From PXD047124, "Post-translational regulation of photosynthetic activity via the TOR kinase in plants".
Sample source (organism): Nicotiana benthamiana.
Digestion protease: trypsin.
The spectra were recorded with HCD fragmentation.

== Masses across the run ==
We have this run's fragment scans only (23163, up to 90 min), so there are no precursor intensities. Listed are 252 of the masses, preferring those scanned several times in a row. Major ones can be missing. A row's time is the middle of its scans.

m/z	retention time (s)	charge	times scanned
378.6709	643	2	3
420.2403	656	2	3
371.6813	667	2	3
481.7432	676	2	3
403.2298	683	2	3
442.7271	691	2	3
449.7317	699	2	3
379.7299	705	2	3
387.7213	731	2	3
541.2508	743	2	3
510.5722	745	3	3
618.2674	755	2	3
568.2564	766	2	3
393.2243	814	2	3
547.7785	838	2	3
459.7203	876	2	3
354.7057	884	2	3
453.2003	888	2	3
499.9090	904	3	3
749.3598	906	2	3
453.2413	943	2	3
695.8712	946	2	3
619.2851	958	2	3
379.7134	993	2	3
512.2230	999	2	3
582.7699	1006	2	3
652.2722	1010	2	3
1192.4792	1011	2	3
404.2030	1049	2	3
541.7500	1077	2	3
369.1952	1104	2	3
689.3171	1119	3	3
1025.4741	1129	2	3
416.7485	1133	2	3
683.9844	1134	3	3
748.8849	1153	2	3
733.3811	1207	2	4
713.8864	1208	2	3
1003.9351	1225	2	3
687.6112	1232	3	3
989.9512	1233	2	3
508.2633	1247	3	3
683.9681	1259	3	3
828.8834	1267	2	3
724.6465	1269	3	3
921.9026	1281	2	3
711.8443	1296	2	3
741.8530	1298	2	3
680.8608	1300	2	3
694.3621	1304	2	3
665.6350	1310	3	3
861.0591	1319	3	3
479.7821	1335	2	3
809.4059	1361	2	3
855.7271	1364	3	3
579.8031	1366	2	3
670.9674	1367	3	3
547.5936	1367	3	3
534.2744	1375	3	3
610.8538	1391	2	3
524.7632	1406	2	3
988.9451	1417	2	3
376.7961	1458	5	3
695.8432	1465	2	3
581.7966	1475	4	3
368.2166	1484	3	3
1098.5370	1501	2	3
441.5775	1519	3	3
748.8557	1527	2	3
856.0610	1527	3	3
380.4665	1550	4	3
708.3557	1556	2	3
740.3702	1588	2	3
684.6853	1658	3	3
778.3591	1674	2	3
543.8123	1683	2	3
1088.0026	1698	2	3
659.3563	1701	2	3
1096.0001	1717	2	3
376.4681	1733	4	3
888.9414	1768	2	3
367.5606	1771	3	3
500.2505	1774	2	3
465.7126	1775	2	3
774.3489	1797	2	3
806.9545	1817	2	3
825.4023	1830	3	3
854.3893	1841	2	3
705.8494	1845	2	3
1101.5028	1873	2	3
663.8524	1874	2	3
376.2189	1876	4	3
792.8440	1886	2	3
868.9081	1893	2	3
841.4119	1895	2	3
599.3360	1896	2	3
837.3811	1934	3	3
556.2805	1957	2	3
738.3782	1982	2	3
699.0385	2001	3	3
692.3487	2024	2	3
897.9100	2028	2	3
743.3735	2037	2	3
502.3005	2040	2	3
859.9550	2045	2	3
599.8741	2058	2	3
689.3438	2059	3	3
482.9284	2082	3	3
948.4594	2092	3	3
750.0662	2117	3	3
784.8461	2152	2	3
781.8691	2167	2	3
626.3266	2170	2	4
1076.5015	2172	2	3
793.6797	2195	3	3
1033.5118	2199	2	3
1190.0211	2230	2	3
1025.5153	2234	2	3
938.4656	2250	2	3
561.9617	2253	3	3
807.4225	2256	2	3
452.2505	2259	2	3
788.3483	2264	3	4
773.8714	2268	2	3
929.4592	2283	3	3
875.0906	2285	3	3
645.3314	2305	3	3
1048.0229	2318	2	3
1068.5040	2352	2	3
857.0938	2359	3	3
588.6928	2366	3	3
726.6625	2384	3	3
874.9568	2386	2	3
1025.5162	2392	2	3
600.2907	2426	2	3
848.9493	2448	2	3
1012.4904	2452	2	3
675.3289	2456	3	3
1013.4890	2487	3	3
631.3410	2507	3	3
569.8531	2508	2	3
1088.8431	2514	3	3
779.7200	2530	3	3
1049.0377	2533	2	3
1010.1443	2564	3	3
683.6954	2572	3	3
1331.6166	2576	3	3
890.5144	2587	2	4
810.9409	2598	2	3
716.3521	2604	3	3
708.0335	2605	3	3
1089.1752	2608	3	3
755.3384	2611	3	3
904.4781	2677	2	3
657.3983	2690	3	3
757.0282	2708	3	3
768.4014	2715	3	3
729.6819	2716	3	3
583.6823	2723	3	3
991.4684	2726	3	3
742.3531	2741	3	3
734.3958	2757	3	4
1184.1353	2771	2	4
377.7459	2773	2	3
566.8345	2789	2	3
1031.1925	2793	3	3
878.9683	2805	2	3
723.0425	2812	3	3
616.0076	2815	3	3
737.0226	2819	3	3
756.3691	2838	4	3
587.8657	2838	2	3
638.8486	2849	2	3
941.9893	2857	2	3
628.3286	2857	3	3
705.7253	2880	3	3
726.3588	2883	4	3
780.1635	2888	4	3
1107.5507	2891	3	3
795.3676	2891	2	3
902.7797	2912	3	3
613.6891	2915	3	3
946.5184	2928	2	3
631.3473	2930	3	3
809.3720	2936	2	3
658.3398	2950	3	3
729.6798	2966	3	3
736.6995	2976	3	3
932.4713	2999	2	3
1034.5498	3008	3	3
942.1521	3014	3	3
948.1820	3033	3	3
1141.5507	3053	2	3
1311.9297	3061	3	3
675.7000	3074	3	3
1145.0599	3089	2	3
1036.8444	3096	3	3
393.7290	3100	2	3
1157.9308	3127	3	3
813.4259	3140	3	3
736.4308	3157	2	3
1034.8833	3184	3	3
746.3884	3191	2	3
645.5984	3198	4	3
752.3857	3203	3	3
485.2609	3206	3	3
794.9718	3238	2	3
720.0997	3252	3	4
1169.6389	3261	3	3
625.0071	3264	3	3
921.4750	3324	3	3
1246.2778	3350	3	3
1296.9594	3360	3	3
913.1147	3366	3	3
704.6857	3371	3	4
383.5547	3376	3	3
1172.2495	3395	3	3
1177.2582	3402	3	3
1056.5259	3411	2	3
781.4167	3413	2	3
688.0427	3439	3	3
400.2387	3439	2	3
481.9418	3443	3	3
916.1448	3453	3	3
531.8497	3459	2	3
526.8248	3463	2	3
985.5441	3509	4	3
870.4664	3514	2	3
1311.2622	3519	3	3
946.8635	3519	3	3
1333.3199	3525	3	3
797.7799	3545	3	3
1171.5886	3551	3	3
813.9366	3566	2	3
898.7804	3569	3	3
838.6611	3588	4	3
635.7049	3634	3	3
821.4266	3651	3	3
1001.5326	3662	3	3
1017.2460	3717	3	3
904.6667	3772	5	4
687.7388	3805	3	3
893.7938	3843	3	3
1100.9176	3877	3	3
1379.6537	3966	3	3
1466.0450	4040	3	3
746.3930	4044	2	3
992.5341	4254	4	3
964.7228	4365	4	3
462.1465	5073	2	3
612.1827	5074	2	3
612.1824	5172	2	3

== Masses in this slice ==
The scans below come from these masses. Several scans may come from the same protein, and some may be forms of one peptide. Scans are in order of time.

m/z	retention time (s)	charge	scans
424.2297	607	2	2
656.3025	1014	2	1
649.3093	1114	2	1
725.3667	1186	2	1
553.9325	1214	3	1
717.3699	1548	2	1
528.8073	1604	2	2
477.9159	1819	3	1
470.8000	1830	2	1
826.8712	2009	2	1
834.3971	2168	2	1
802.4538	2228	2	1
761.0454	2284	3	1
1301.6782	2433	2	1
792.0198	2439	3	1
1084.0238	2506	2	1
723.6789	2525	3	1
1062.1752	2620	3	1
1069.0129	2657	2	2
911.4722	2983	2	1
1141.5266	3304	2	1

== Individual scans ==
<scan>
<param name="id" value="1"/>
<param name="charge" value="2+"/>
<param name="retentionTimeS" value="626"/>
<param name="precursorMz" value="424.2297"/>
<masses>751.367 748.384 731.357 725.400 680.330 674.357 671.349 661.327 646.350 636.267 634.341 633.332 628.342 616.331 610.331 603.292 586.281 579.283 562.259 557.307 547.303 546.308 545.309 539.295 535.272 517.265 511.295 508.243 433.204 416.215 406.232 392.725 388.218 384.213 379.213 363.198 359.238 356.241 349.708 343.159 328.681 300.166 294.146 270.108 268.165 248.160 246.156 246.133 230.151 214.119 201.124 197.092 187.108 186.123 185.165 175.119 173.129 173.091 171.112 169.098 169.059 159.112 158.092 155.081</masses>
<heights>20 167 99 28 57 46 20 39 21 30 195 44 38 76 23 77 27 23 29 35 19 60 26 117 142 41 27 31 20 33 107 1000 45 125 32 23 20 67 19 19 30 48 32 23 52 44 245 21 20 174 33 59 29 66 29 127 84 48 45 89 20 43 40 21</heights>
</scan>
Peak assignments: a2 186.123, b2-NH3 197.092, b2 214.119, y2-H2O 230.151, y2 248.160, int(NVE) 343.159, y4-H2O 388.218, y4 406.232, y5-H2O 517.265, y5 535.272, y6-H2O 616.331, y6 634.341, y7-NH3 731.357, y7 748.384
Hits:
1. VNVEGTTK, very strong
Source protein: Very-long-chain 3-oxoacyl-CoA reductase 1 (LOC104219597, A0A1U7VUH0, Nicotiana sylvestris)

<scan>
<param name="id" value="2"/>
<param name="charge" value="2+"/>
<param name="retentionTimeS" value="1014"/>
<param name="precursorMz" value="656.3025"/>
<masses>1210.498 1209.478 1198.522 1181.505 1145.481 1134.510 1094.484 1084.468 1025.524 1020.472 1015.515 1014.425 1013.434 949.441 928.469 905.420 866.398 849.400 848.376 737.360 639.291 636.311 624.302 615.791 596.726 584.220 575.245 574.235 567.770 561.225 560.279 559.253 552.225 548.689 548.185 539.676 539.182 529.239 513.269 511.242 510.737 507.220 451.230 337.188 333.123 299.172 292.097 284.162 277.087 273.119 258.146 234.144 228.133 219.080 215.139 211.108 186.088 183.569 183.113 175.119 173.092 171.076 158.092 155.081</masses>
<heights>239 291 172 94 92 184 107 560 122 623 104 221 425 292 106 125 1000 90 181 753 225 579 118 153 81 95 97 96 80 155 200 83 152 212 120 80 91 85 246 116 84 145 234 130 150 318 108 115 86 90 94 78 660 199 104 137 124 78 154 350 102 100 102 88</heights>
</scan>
Peak assignments: y1-NH3 158.092, y1 175.119, int(NA) 186.088, b2-NH3 211.108, int(AM[Oxidation]) 219.080, b2 228.133, int(M[Oxidation]E) 277.087, b3 299.172, int(NAM[Oxidation]) 333.123, y3 451.230, y8^2 507.220, b5 575.245, prec-CH4SO^2 624.302, y5 636.311, y6 737.360, y7-H2O 848.376, y7 866.398, y8-CH4SO 949.441, y8 1013.434, y9-CH4SO 1020.472, y9 1084.468, y10-CH4SO 1134.510, y10-NH3 1181.505, y10 1198.522
Hits:
1. INAM[Oxidation]ETGQFER, very strong
Source protein: UPF0051 protein ABCI8, chloroplastic-like (LOC104236728, A0A1U7XRC4, Nicotiana sylvestris)

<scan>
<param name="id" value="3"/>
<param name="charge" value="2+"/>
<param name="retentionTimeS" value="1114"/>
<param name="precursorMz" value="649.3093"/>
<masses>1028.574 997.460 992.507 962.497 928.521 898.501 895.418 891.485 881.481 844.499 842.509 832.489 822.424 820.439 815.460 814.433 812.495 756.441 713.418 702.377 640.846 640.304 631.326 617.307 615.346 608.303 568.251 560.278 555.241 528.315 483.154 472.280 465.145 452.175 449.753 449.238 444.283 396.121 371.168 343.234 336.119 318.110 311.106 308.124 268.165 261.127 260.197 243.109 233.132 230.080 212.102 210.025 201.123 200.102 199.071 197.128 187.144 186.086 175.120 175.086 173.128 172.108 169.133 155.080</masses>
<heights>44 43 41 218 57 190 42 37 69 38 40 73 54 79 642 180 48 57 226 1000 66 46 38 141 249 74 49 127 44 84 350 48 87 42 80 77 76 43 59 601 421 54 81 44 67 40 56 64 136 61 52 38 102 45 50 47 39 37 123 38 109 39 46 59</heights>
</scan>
Peak assignments: int(PV-CO) 169.133, int(IS-CO) 173.128, int(GQ) 186.086, int(PV) 197.128, int(IS) 201.123, int(M[Oxidation]I-CO) 233.132, int(M[Oxidation]I) 261.127, a3 308.124, int(YM[Oxidation]) 311.106, b3-H2O 318.110, b3 336.119, y3 343.234, b4-H2O 465.145, b4 483.154, y5 528.315, y6 615.346, prec-CH4SO^2 617.307, prec-H2O^2 640.304, y7 702.377, y8 815.460, y9-CH4SO 898.501, y9 962.497
Hits:
1. DGYM[Oxidation]ISSGQPVK, very strong
Source protein: 40S ribosomal protein S3-1 (LOC104232752, A0A1U7XCY5, Nicotiana sylvestris)

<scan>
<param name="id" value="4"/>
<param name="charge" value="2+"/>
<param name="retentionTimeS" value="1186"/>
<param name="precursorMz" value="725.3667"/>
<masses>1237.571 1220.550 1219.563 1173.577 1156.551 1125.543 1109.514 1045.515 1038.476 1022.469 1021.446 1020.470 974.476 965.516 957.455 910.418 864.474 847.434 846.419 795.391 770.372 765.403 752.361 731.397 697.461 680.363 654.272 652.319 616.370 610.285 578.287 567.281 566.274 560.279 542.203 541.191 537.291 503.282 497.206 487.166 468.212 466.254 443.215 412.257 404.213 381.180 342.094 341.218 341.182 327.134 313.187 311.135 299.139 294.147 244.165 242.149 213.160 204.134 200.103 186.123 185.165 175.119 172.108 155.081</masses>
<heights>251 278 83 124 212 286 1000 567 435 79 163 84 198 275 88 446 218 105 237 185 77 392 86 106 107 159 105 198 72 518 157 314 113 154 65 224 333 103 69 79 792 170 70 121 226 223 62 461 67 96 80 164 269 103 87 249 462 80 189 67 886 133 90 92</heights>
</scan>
Peak assignments: int(QA-CO) 172.108, a2 185.165, int(QA) 200.103, b2 213.160, int(LQ) 242.149, y2 294.147, int(LQA) 313.187, b3 341.218, y3 381.180, y4-CH4SO 404.213, b4 412.257, int(DDLV) 443.215, y4 468.212, y5-CH4SO 503.282, y5 567.281, y11-H2O^2 610.285, y6-CH4SO 616.370, y6 680.363, y7-CH4SO 731.397, b7-H2O 752.361, b7 770.372, y7 795.391, y8-CH4SO 846.419, y8 910.418, y9-CH4SO 974.476, y9-H2O 1020.470, y9-NH3 1021.446, y9 1038.476, y10-CH4SO 1045.515, y10 1109.514, y11-CH4SO 1173.577, y11-H2O 1219.563, y11-NH3 1220.550, y11 1237.571
Hits:
1. VLQAQDDLVSSM[Oxidation]K, very strong
Source protein: V-type proton ATPase subunit E-like (LOC104236705, A0A1U7XH68, Nicotiana sylvestris)

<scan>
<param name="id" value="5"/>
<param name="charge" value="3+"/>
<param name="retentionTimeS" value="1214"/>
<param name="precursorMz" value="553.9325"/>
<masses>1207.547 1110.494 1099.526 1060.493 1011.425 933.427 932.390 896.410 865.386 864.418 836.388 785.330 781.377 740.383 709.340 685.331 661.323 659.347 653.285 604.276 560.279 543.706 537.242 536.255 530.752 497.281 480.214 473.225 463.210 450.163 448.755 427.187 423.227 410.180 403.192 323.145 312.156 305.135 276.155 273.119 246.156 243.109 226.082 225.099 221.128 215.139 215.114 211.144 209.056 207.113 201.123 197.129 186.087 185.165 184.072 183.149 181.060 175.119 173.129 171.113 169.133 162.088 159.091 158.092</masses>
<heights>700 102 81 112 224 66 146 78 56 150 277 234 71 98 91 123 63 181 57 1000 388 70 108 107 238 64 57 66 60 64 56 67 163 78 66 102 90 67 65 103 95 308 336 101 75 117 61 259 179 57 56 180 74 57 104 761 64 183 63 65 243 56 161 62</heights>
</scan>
Peak assignments: a2 215.114, b2-H2O 225.099, b2-NH3 226.082, b2 243.109, y2 276.155, int(PVD) 312.156, y3 423.227, y10^2 604.276, y5 653.285, y12^2 709.340, y6 781.377, y8 1011.425, y9 1110.494, y10 1207.547
Hits:
1. NQPIPVDDKDDFKE, very strong
Source protein: Sodium/pyruvate cotransporter BASS2, chloroplastic (LOC104246302, A0A1U7YEL9, Nicotiana sylvestris)

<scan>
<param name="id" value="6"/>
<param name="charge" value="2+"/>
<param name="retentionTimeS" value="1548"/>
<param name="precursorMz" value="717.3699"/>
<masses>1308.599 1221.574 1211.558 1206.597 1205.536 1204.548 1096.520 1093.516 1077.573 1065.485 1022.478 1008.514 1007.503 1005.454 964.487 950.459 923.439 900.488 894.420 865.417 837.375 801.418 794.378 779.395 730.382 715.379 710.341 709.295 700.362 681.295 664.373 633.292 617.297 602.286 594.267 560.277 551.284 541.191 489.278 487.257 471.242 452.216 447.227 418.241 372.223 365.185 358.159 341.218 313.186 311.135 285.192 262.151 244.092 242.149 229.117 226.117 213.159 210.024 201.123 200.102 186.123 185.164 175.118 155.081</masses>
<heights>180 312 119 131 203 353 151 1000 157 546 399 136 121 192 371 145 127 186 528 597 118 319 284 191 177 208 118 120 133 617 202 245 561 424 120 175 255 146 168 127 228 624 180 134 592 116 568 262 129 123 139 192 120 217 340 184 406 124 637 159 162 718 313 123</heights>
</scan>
Relative to scan 4, the neutral mass is about 15.99 Da lighter. Shared peaks include scan 4's b2 and b3. Moved by the same mass: scan 4's y3 to 365.185, y4 to 452.216, y5 to 551.284, y6 to 664.373, y7 to 779.395.
Peak assignments: a2 185.164, b2 213.159, int(LQA) 313.186, b3 341.218, y3 365.185, y4 452.216, y5 551.284, y11-H2O^2 602.286, y6 664.373, y7 779.395, y8 894.420, y9-NH3 1005.454, y9 1022.478, y10 1093.516, y11-NH3 1204.548, y11 1221.574
Hits:
1. VLQAQDDLVSSMK, very strong
Source protein: V-type proton ATPase subunit E-like (LOC104236705, A0A1U7XH68, Nicotiana sylvestris)

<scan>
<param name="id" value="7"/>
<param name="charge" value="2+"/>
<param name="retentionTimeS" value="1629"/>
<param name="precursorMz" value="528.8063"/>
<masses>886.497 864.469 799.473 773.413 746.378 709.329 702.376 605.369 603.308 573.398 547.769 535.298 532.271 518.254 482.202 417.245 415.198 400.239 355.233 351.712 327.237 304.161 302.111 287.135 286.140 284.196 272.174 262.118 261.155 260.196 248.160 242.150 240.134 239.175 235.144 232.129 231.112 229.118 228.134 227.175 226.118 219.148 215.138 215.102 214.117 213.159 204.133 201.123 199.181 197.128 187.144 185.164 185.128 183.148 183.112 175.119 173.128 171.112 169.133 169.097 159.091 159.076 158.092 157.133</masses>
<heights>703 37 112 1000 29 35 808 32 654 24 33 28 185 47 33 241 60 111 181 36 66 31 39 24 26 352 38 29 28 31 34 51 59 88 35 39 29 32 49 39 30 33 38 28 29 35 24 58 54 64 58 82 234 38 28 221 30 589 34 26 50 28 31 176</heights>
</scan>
Peak assignments: int(LA-CO) 157.133, y1-NH3 158.092, b2 171.112, y1 175.119, int(LA) 185.128, int(VL-CO) 185.164, int(DL-CO) 201.123, int(VL) 213.159, int(DL) 229.118, int(AVA) 242.150, b3 284.196, int(VAD) 286.140, y2-NH3 287.135, y2 304.161, a4 327.237, b4 355.233, y3 417.245, y4 532.271, y5 603.308, y6 702.376, y7 773.413, y8 886.497
Hits:
1. AVLAVADLER, very strong
Source protein: T-complex protein 1 subunit epsilon (LOC104218922, A0A1U7VZL2, Nicotiana sylvestris)

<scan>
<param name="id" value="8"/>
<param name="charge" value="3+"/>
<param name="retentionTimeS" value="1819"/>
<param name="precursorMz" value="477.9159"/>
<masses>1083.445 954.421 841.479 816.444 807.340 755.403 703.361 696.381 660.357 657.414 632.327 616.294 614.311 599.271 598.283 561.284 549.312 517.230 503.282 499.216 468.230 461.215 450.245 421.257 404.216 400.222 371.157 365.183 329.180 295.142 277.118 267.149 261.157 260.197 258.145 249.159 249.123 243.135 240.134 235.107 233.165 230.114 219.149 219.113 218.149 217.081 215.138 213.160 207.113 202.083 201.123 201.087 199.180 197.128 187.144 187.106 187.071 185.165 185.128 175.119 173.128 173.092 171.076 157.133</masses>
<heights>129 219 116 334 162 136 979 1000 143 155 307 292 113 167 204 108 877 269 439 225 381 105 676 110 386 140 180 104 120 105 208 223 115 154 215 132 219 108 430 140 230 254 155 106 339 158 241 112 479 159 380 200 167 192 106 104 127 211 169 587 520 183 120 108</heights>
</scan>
Peak assignments: y2-NH3 201.123, b2 217.081, y2 218.149, y3-H2O 329.180, b4-H2O 371.157, int(ATQV) 400.222, y4 404.216, b5-H2O 499.216, y5 503.282, b5 517.230, b6-H2O 598.283, b6-NH3 599.271, y6-H2O 614.311, b6 616.294, y6 632.327, y7 703.361, y8 816.444
Hits:
1. TDATQVLAEVGEAK, very strong
Source protein: Ribulose bisphosphate carboxylase small subunit, chloroplastic (LOC107771723, Q84QE5, Nicotiana tabacum)

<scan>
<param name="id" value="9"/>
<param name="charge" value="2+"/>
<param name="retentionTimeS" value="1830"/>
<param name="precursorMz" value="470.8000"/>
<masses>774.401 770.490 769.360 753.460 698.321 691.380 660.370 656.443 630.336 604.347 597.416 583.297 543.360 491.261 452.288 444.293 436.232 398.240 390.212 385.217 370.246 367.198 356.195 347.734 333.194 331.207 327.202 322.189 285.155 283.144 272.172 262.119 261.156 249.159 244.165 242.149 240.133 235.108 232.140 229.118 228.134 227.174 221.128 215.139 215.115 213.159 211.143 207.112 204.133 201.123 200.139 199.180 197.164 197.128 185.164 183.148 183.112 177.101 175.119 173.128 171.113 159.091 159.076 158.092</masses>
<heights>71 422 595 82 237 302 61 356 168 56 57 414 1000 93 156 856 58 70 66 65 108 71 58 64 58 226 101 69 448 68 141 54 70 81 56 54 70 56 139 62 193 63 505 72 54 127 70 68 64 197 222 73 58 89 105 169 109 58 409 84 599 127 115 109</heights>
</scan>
Peak assignments: y1-NH3 158.092, b2 171.113, y1 175.119, int(LV-CO) 185.164, int(LN-CO) 200.139, int(LV) 213.159, y2-NH3 215.115, int(LN) 228.134, y2 232.140, b3 285.155, int(NLV) 327.202, y3 331.207, a4 370.246, b4 398.240, y4 444.293, y5 543.360, y6 656.443, y7-NH3 753.460, y7 770.490
Hits:
1. GLNLVLVGR, very strong
Source protein: Very-long-chain 3-oxoacyl-CoA reductase 1 (LOC104219597, A0A1U7VUH0, Nicotiana sylvestris)

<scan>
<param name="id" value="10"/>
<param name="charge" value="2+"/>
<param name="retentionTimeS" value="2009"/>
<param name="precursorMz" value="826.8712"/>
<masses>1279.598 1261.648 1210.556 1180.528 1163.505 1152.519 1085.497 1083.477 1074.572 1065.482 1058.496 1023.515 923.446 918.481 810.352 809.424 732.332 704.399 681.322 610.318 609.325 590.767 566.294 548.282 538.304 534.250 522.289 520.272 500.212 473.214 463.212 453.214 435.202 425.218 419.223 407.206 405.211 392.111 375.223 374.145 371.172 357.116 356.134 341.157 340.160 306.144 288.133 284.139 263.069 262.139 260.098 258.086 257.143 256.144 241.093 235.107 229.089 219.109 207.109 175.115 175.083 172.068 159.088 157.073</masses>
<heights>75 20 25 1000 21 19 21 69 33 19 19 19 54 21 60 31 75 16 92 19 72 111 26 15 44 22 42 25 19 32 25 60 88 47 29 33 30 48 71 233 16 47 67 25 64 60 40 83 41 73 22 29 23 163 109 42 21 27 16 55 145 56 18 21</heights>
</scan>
Peak assignments: b3-H2O 356.134, b3-NH3 357.116, int(PC[Carbamidomethyl]L) 371.172, b3 374.145, y3 405.211, b4 473.214, y4 534.250, y9^2 590.767, y5 681.322, y11-H2O^2 732.332, y7 923.446, y8 1083.477, y9-NH3 1163.505, y9 1180.528, y10 1279.598
Hits:
1. NGW[Oxidation]VPC[Carbamidomethyl]LEFETER, moderate
Source protein: Ribulose bisphosphate carboxylase small subunit, chloroplastic (LOC107771723, Q84QE5, Nicotiana tabacum), if the peptide is right

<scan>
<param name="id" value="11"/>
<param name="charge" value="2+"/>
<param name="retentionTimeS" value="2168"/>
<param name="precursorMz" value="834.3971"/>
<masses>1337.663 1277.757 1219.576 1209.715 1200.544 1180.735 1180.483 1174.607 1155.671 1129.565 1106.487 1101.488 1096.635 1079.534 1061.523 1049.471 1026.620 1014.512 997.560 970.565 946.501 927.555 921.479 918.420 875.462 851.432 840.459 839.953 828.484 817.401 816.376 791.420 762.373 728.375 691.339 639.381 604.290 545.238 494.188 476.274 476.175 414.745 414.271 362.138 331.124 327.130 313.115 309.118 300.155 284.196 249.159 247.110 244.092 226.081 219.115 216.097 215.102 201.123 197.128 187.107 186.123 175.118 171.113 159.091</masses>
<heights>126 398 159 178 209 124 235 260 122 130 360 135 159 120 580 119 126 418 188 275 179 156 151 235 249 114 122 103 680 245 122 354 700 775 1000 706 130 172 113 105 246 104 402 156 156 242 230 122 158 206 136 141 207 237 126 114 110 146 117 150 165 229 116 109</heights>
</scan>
Peak assignments: int(GGT) 216.097, int(IDA) 300.155, b4-H2O 313.115, b4 331.124, b5-H2O 476.175, b5 494.188, int(PGGFAD) 545.238, y7 691.339, y8 762.373, y9 875.462, y10 946.501, y11 1061.523, y12 1174.607, y13 1337.663
Hits:
1. DGGTYIDAIAPGGFADK, strong
Source protein: Uncharacterized protein LOC104236674 (LOC104236674, A0A1U7XA29, Nicotiana sylvestris)

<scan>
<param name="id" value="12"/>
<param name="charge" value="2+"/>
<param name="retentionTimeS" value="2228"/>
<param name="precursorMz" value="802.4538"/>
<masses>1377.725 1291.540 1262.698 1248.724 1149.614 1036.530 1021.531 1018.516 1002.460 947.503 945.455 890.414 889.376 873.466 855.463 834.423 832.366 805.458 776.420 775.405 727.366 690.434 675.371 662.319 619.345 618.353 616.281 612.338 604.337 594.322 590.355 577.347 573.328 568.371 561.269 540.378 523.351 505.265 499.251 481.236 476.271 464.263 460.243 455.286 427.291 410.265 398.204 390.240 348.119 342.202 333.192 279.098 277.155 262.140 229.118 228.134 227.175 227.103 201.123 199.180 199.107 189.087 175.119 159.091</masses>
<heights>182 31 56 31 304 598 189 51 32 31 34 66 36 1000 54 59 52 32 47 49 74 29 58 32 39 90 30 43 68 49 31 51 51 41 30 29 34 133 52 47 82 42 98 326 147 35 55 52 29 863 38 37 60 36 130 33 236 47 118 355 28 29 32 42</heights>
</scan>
Peak assignments: int(PT) 199.107, a2 199.180, int(ID-CO) 201.123, b2 227.175, int(ID) 229.118, y2 262.140, int(LY) 277.155, b3 342.202, int(ILY) 390.240, int(PTAQ) 398.204, a4 427.291, b4 455.286, y4 476.271, int(PTAQT) 499.251, int(DILY) 505.265, a5 540.378, b5 568.371, int(PTAQTI) 612.338, y6 675.371, y7 776.420, y8-H2O 855.463, y8 873.466, y9-H2O 1018.516, y9 1036.530, y10 1149.614, y11 1262.698, y12 1377.725
Hits:
1. LIDILYPTAQTIDK, very strong
Source protein: Small ribosomal subunit protein uS10c (LOC104217337, A0A1U7VCQ9, Nicotiana sylvestris)

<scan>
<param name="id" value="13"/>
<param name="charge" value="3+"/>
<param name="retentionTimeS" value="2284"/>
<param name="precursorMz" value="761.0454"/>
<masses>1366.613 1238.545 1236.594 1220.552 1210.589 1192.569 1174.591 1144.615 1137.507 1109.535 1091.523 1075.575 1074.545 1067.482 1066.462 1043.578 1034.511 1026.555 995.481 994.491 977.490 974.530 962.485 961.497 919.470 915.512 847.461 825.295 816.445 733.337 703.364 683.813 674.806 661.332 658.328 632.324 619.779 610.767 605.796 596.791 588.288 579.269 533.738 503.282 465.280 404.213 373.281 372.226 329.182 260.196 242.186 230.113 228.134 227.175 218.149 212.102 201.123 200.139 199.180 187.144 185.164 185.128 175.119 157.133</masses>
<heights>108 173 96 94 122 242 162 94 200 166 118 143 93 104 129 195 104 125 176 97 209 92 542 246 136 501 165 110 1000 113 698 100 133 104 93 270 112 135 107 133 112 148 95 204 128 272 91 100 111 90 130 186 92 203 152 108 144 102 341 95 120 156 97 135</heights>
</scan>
Against scan 8, the neutral mass is about 849.39 Da heavier. Recurring here: scan 8's y2, y4, y5, y6, y7 and y8. Shifted by that mass: scan 8's b2 to 1066.462 (b9 here), b5 to 1366.613 (b12 here).
Peak assignments: int(LA-CO) 157.133, int(LA) 185.128, y2-H2O 200.139, y2-NH3 201.123, int(TQ-H2O) 212.102, y2 218.149, int(QV) 228.134, int(TQ) 230.113, b2 242.186, y3-H2O 329.182, y4 404.213, y5 503.282, b9^2 533.738, b11-H2O^2 610.767, b11^2 619.779, y6 632.324, b12-H2O^2 674.806, b12^2 683.813, y7 703.364, b13^2 733.337, y8 816.445, y9 915.512, y10-NH3 1026.555, y10 1043.578, b9 1066.462, b10 1137.507, y11 1144.615, b11-H2O 1220.552, b11 1238.545, b12 1366.613
Hits:
1. KLPM[Oxidation]FGC[Carbamidomethyl]TDATQVLAEVGEAK, strong
Source protein: Ribulose bisphosphate carboxylase small subunit, chloroplastic (LOC107771723, Q84QE5, Nicotiana tabacum)

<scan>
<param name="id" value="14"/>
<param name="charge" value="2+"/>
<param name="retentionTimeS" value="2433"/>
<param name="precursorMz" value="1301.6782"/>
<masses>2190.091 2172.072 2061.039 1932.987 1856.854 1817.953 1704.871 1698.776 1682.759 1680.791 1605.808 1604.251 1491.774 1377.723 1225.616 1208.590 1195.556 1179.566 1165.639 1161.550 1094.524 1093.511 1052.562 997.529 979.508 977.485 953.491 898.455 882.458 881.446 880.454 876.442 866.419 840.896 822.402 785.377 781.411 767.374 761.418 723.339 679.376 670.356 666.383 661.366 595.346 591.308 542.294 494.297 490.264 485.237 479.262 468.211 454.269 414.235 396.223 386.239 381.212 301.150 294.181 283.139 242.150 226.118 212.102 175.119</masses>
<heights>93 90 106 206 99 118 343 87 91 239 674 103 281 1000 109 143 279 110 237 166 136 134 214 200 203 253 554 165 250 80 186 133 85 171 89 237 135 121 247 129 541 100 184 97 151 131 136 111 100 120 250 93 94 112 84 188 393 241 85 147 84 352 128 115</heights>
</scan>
Peak assignments: b3-H2O 212.102, int(AIG) 242.150, b4-H2O 283.139, y2 294.181, b4 301.150, y3 381.212, a5 386.239, b5-H2O 396.223, b5 414.235, int(IGQE[Carbamidomethyl]) 485.237, y4 494.297, y5 595.346, y6 666.383, b8-H2O 767.374, y7 781.411, b8 785.377, b9-H2O 880.454, b9-NH3 881.446, y8 882.458, b9 898.455, y9 953.491, b10-H2O 979.508, b10 997.529, y10 1052.562, y11 1165.639, b12-NH3 1208.590, b12 1225.616, y13 1377.723, y14 1491.774, y15 1605.808, y16 1704.871, y17 1817.953, y20-NH3 2172.072
Hits:
1. AGTAIGQE[Carbamidomethyl]LVNNPDLVATDATISFK, moderate
Source protein: Acidic endochitinase Q (P17514, Nicotiana tabacum), if the peptide is right

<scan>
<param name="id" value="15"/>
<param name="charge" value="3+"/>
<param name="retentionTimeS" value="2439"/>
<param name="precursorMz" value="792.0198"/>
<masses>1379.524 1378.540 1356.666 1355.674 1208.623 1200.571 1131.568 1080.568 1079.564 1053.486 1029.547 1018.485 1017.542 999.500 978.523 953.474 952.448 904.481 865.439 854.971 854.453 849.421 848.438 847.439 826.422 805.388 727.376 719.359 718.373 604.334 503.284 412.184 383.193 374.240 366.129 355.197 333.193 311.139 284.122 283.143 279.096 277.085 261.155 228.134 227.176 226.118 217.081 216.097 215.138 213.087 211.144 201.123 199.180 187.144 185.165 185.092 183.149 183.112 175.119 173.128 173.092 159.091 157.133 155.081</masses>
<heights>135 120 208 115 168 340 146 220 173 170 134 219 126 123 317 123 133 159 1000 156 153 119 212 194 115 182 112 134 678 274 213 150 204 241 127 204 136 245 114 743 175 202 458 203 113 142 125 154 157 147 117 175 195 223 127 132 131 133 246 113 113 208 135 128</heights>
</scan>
Peak assignments: y2 261.155, a2 283.143, b2 311.139, y3 374.240, b3 412.184, y4 503.284, y5 604.334, y6 718.373, y7-H2O 847.439, y7-H2O iso1 848.438, y7 865.439, y8 978.523, y9 1079.564, y9 iso1 1080.568, y10 1208.623, y11 1355.674, b11-H2O 1378.540
Hits:
1. FYTTDFDEM[Oxidation]ETLFNTEINK, very strong
Source protein: magnesium-protoporphyrin IX monomethyl ester (oxidative) cyclase (LOC104227011, A0A1U7WJK0, Nicotiana sylvestris)

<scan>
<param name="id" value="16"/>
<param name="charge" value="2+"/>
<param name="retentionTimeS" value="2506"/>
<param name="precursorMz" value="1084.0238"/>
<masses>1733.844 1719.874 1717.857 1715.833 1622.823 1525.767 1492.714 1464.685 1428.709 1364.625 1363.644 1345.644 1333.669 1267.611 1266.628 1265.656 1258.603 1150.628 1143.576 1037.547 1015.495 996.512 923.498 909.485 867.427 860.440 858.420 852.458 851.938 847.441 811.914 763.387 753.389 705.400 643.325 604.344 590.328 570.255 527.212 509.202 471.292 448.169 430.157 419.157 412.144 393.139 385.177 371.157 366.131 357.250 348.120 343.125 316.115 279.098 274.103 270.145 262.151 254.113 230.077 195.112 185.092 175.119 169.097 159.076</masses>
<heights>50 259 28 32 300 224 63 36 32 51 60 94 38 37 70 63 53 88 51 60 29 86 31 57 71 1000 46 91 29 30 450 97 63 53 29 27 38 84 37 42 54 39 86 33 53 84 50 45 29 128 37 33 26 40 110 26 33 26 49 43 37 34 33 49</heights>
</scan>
Peak assignments: b2 159.076, int(SP) 185.092, int(PP) 195.112, b3 274.103, int(YD) 279.098, b4-H2O 343.125, y3 357.250, b5-H2O 430.157, b5 448.169, y4 471.292, b6-H2O 527.212, int(PPPYD) 570.255, y6 705.400, y13^2 763.387, y14^2 811.914, y7 852.458, y15^2 860.440, y8 923.498, y9 1037.547, y10 1150.628, y11 1265.656, y12 1428.709, y13 1525.767, y14 1622.823, y15 1719.874
Hits:
1. SADSSPPPYDLNAFSFNPIK, very strong
Source protein: Thiamine thiazole synthase, chloroplastic (LOC104224143, A0A1U7WHB6, Nicotiana sylvestris)

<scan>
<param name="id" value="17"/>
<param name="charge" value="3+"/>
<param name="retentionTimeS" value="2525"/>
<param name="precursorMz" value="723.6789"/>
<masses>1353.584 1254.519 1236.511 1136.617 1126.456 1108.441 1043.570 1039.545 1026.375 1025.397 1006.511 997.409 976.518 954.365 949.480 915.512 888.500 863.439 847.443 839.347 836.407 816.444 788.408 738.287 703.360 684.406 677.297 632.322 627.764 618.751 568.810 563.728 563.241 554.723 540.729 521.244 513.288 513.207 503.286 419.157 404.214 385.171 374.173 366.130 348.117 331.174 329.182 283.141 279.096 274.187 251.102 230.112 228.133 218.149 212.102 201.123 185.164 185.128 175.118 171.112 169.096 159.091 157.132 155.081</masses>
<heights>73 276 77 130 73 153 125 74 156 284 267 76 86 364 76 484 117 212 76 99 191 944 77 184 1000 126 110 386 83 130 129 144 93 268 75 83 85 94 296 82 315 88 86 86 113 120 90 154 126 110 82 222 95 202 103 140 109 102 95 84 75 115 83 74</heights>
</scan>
Compared with scan 8, the neutral mass is about 737.29 Da heavier. Recurring here: scan 8's y2, y4, y5, y6, y7 and y8. Moved by the same mass: that scan's b2 to 954.365 (b8 here), b5 to 1254.519 (b11 here), b6 to 1353.584 (b12 here).
Peak assignments: int(LA-CO) 157.132, int(LA) 185.128, y2-NH3 201.123, int(TQ-H2O) 212.102, y2 218.149, int(QV) 228.133, int(TQ) 230.112, y3-H2O 329.182, b3 374.173, y4 404.214, y5 503.286, y10-H2O^2 513.288, b4 521.244, y6 632.322, y7 703.360, b6 738.287, y8 816.444, b7 839.347, y9 915.512, b8 954.365, a9 997.409, b9 1025.397, y10 1043.570, b10-H2O 1108.441, b10 1126.456, b11-H2O 1236.511, b11 1254.519, b12 1353.584
Hits:
1. LPM[Dioxidation]FGC[Carbamidomethyl]TDATQVLAEVGEAK, moderate
2. PLM[Dioxidation]FGC[Carbamidomethyl]TDATQVLAEVGEAK, very weak
The peaks leave doubt about the order of one residue pair.
Source protein: Ribulose bisphosphate carboxylase small subunit, chloroplastic (LOC107771723, Q84QE5, Nicotiana tabacum), if the peptide is right

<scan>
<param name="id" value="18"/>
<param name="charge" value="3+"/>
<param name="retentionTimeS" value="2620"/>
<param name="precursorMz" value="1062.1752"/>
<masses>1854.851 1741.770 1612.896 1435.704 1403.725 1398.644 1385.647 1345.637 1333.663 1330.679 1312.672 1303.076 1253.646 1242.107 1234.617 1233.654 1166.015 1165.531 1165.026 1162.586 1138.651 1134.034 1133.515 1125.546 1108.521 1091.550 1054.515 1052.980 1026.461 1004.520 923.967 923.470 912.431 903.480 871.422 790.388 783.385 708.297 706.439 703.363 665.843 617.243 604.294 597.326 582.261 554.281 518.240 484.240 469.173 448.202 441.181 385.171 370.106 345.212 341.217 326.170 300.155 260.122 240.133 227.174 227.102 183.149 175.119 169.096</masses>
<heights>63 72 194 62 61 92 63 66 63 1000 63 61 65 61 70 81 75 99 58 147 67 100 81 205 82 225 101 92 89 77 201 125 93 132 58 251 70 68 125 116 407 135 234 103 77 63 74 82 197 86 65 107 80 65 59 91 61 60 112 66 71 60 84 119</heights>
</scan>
Peak assignments: int(PA) 169.096, int(PE) 227.102, int(PAA) 240.133, int(AST) 260.122, int(LDA) 300.155, int(PEV) 326.170, b4 385.171, y4 448.202, b5 484.240, int(PEVLD) 554.281, b6 597.326, y6 604.294, y14^2 665.843, y7 703.363, b8 783.385, y8 790.388, y9 903.480, b9 912.431, y10 1004.520, b10 1026.461, y11 1091.550, b11-NH3 1108.521, b11 1125.546, y12 1162.586, y13 1233.654, y14-H2O 1312.672, y14 1330.679, b14 1398.644, b17 1741.770, b18 1854.851
Hits:
1. ASPEVLDAENVSADVEDIPAASTLSVGVDADK, strong
Source protein: Small ribosomal subunit protein uS10c (LOC104217337, A0A1U7VCQ9, Nicotiana sylvestris)

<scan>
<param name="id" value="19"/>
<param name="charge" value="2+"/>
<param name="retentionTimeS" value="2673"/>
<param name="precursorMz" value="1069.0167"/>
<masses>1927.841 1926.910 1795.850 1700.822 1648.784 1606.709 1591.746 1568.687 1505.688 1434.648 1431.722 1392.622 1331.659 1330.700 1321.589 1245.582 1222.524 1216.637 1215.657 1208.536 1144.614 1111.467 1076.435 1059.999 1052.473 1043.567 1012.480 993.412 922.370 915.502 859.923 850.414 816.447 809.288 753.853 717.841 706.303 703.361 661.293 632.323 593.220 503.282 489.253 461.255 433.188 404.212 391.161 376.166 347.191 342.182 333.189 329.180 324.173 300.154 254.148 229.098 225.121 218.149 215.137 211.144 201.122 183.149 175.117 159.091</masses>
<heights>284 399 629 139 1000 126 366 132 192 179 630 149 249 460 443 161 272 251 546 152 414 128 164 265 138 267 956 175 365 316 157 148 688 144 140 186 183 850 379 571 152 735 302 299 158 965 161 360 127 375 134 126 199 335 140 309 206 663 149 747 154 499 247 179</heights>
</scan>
Compared with scan 8, this peptide measures about 705.29 Da heavier. Shared peaks include that scan's y2, y4, y5, y6, y7 and y8. Moved by the same mass: scan 8's b2 to 922.370 (b8 here), b5 to 1222.524 (b11 here), b6 to 1321.589 (b12 here).
Peak assignments: a2 183.149, y2-NH3 201.122, b2 211.144, y2 218.149, int(PM) 229.098, int(AEV) 300.154, b3-H2O 324.173, y3-H2O 329.180, b3 342.182, y3 347.191, int(PMF) 376.166, y4 404.212, int(PMFG) 433.188, a4 461.255, b4 489.253, y5 503.282, int(PMFGC[Carbamidomethyl]) 593.220, y6 632.323, y7 703.361, b6 706.303, y8 816.447, y9 915.502, b8 922.370, b9 993.412, y19^2 1012.480, y10 1043.567, prec-H2O^2 1059.999, b10-H2O 1076.435, y11 1144.614, y12 1215.657, b11 1222.524, b12 1321.589, y13 1330.700, y14 1431.722, b13 1434.648, b14 1505.688, y15 1591.746, y16 1648.784, y17 1795.850, y18 1926.910
Hits:
1. LPMFGC[Carbamidomethyl]TDATQVLAEVGEAK, very strong
Source protein: Ribulose bisphosphate carboxylase small subunit, chloroplastic (LOC107771723, Q84QE5, Nicotiana tabacum)

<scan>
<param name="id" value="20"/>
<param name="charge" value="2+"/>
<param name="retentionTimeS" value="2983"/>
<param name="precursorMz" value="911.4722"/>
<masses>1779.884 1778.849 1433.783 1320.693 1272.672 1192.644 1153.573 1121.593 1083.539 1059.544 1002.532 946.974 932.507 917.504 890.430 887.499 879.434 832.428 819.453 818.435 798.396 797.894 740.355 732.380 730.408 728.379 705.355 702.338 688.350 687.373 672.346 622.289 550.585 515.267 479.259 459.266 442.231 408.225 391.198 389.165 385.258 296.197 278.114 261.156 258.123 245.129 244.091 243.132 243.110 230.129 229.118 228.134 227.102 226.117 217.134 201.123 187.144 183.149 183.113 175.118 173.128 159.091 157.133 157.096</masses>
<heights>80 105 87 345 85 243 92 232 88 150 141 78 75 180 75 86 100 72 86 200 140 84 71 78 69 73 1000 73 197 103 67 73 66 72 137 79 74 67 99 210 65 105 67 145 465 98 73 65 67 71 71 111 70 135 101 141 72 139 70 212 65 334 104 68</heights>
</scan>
Peak assignments: imm W 159.091, int(ML-CO) 217.134, int(PE) 227.102, a2 230.129, int(ML) 245.129, b2 258.123, y2 261.156, b3 389.165, y3-NH3 391.198, y3 408.225, y8^2 459.266, y4 479.259, y6 705.355, b8-H2O 740.355, y7 818.435, y8 917.504, y10 1121.593, y11 1192.644, y13 1320.693, y14 1433.783
Hits:
1. WAMLGAAGFVIPEAFNK, very strong
Source protein: Chlorophyll a-b binding protein, chloroplastic (LOC104230300, A0A1U7WVM1, Nicotiana sylvestris)

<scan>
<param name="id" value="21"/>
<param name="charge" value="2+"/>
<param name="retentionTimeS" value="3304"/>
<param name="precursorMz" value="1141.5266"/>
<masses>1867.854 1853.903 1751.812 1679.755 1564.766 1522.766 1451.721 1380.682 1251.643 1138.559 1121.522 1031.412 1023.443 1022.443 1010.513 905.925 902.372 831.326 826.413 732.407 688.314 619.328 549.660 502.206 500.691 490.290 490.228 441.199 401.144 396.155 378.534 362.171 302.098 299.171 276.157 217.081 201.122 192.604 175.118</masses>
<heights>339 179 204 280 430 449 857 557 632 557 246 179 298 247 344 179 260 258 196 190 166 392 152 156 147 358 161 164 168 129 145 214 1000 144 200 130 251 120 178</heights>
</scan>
Peak assignments: int(IS) 201.122, int(SE) 217.081, y2 276.157, b3 302.098, y4 490.290, b5 502.206, y5 619.328, y6 732.407, y14^2 826.413, b8 831.326, b9 902.372, y8 1010.513, b10 1031.412, y9-NH3 1121.522, y9 1138.559, y10 1251.643, y11 1380.682, y12 1451.721, y13 1522.766, y16 1867.854
Hits:
1. DADISEEAAEIQDYIETLEK, very strong
Source protein: Sugar transporter ERD6-like 7 (LOC104226993, A0A1U7WT58, Nicotiana sylvestris)

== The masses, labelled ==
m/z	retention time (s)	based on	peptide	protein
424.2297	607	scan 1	VNVEGTTK	Very-long-chain 3-oxoacyl-CoA reductase 1 (A0A1U7VUH0)
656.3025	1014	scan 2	INAM[Oxidation]ETGQFER	UPF0051 protein ABCI8, chloroplastic-like (A0A1U7XRC4)
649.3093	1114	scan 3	DGYM[Oxidation]ISSGQPVK	40S ribosomal protein S3-1 (A0A1U7XCY5)
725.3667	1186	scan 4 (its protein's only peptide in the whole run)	VLQAQDDLVSSM[Oxidation]K	V-type proton ATPase subunit E-like (A0A1U7XH68) (rests on one peptide)
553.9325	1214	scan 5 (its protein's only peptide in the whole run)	NQPIPVDDKDDFKE	Sodium/pyruvate cotransporter BASS2, chloroplastic (A0A1U7YEL9) (rests on one peptide)
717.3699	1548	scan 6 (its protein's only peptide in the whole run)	VLQAQDDLVSSMK	V-type proton ATPase subunit E-like (A0A1U7XH68) (rests on one peptide)
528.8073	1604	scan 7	AVLAVADLER	T-complex protein 1 subunit epsilon (A0A1U7VZL2)
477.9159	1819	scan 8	TDATQVLAEVGEAK	Ribulose bisphosphate carboxylase small subunit, chloroplastic (Q84QE5)
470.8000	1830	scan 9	GLNLVLVGR	Very-long-chain 3-oxoacyl-CoA reductase 1 (A0A1U7VUH0)
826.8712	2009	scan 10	NGW[Oxidation]VPC[Carbamidomethyl]LEFETER (uncertain)	Ribulose bisphosphate carboxylase small subunit, chloroplastic (Q84QE5), if the peptide is right
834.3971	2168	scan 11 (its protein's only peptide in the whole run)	DGGTYIDAIAPGGFADK	Uncharacterized protein LOC104236674 (A0A1U7XA29) (rests on one peptide)
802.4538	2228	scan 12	LIDILYPTAQTIDK	Small ribosomal subunit protein uS10c (A0A1U7VCQ9)
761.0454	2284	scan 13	KLPM[Oxidation]FGC[Carbamidomethyl]TDATQVLAEVGEAK	Ribulose bisphosphate carboxylase small subunit, chloroplastic (Q84QE5)
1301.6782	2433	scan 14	AGTAIGQE[Carbamidomethyl]LVNNPDLVATDATISFK (uncertain)	Acidic endochitinase Q (P17514), if the peptide is right
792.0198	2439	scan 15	FYTTDFDEM[Oxidation]ETLFNTEINK	magnesium-protoporphyrin IX monomethyl ester (oxidative) cyclase (A0A1U7WJK0)
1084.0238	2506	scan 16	SADSSPPPYDLNAFSFNPIK	Thiamine thiazole synthase, chloroplastic (A0A1U7WHB6)
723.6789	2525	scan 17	LPM[Dioxidation]FGC[Carbamidomethyl]TDATQVLAEVGEAK (uncertain)	Ribulose bisphosphate carboxylase small subunit, chloroplastic (Q84QE5), if the peptide is right
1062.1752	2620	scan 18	ASPEVLDAENVSADVEDIPAASTLSVGVDADK	Small ribosomal subunit protein uS10c (A0A1U7VCQ9)
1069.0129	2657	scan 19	LPMFGC[Carbamidomethyl]TDATQVLAEVGEAK	Ribulose bisphosphate carboxylase small subunit, chloroplastic (Q84QE5)
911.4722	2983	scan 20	WAMLGAAGFVIPEAFNK	Chlorophyll a-b binding protein, chloroplastic (A0A1U7WVM1)
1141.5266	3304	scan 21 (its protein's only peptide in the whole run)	DADISEEAAEIQDYIETLEK	Sugar transporter ERD6-like 7 (A0A1U7WT58) (rests on one peptide)

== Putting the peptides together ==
- Scans 1 and 9: 2 peptides of Very-long-chain 3-oxoacyl-CoA reductase 1 (LOC104219597, A0A1U7VUH0, Nicotiana sylvestris). These scans cover residues 77-85 and 164-171 of its 320 residues.
- Scans 8, 13 and 19: 3 peptides of Ribulose bisphosphate carboxylase small subunit, chloroplastic (LOC107771723, Q84QE5, Nicotiana tabacum). These scans cover residues 128-148 of its 180 residues. Scans 10 and 17 may belong here too.
- Scans 12 and 18: 2 peptides of Small ribosomal subunit protein uS10c (LOC104217337, A0A1U7VCQ9, Nicotiana sylvestris). These scans cover residues 56-87 and 161-174 of its 190 residues.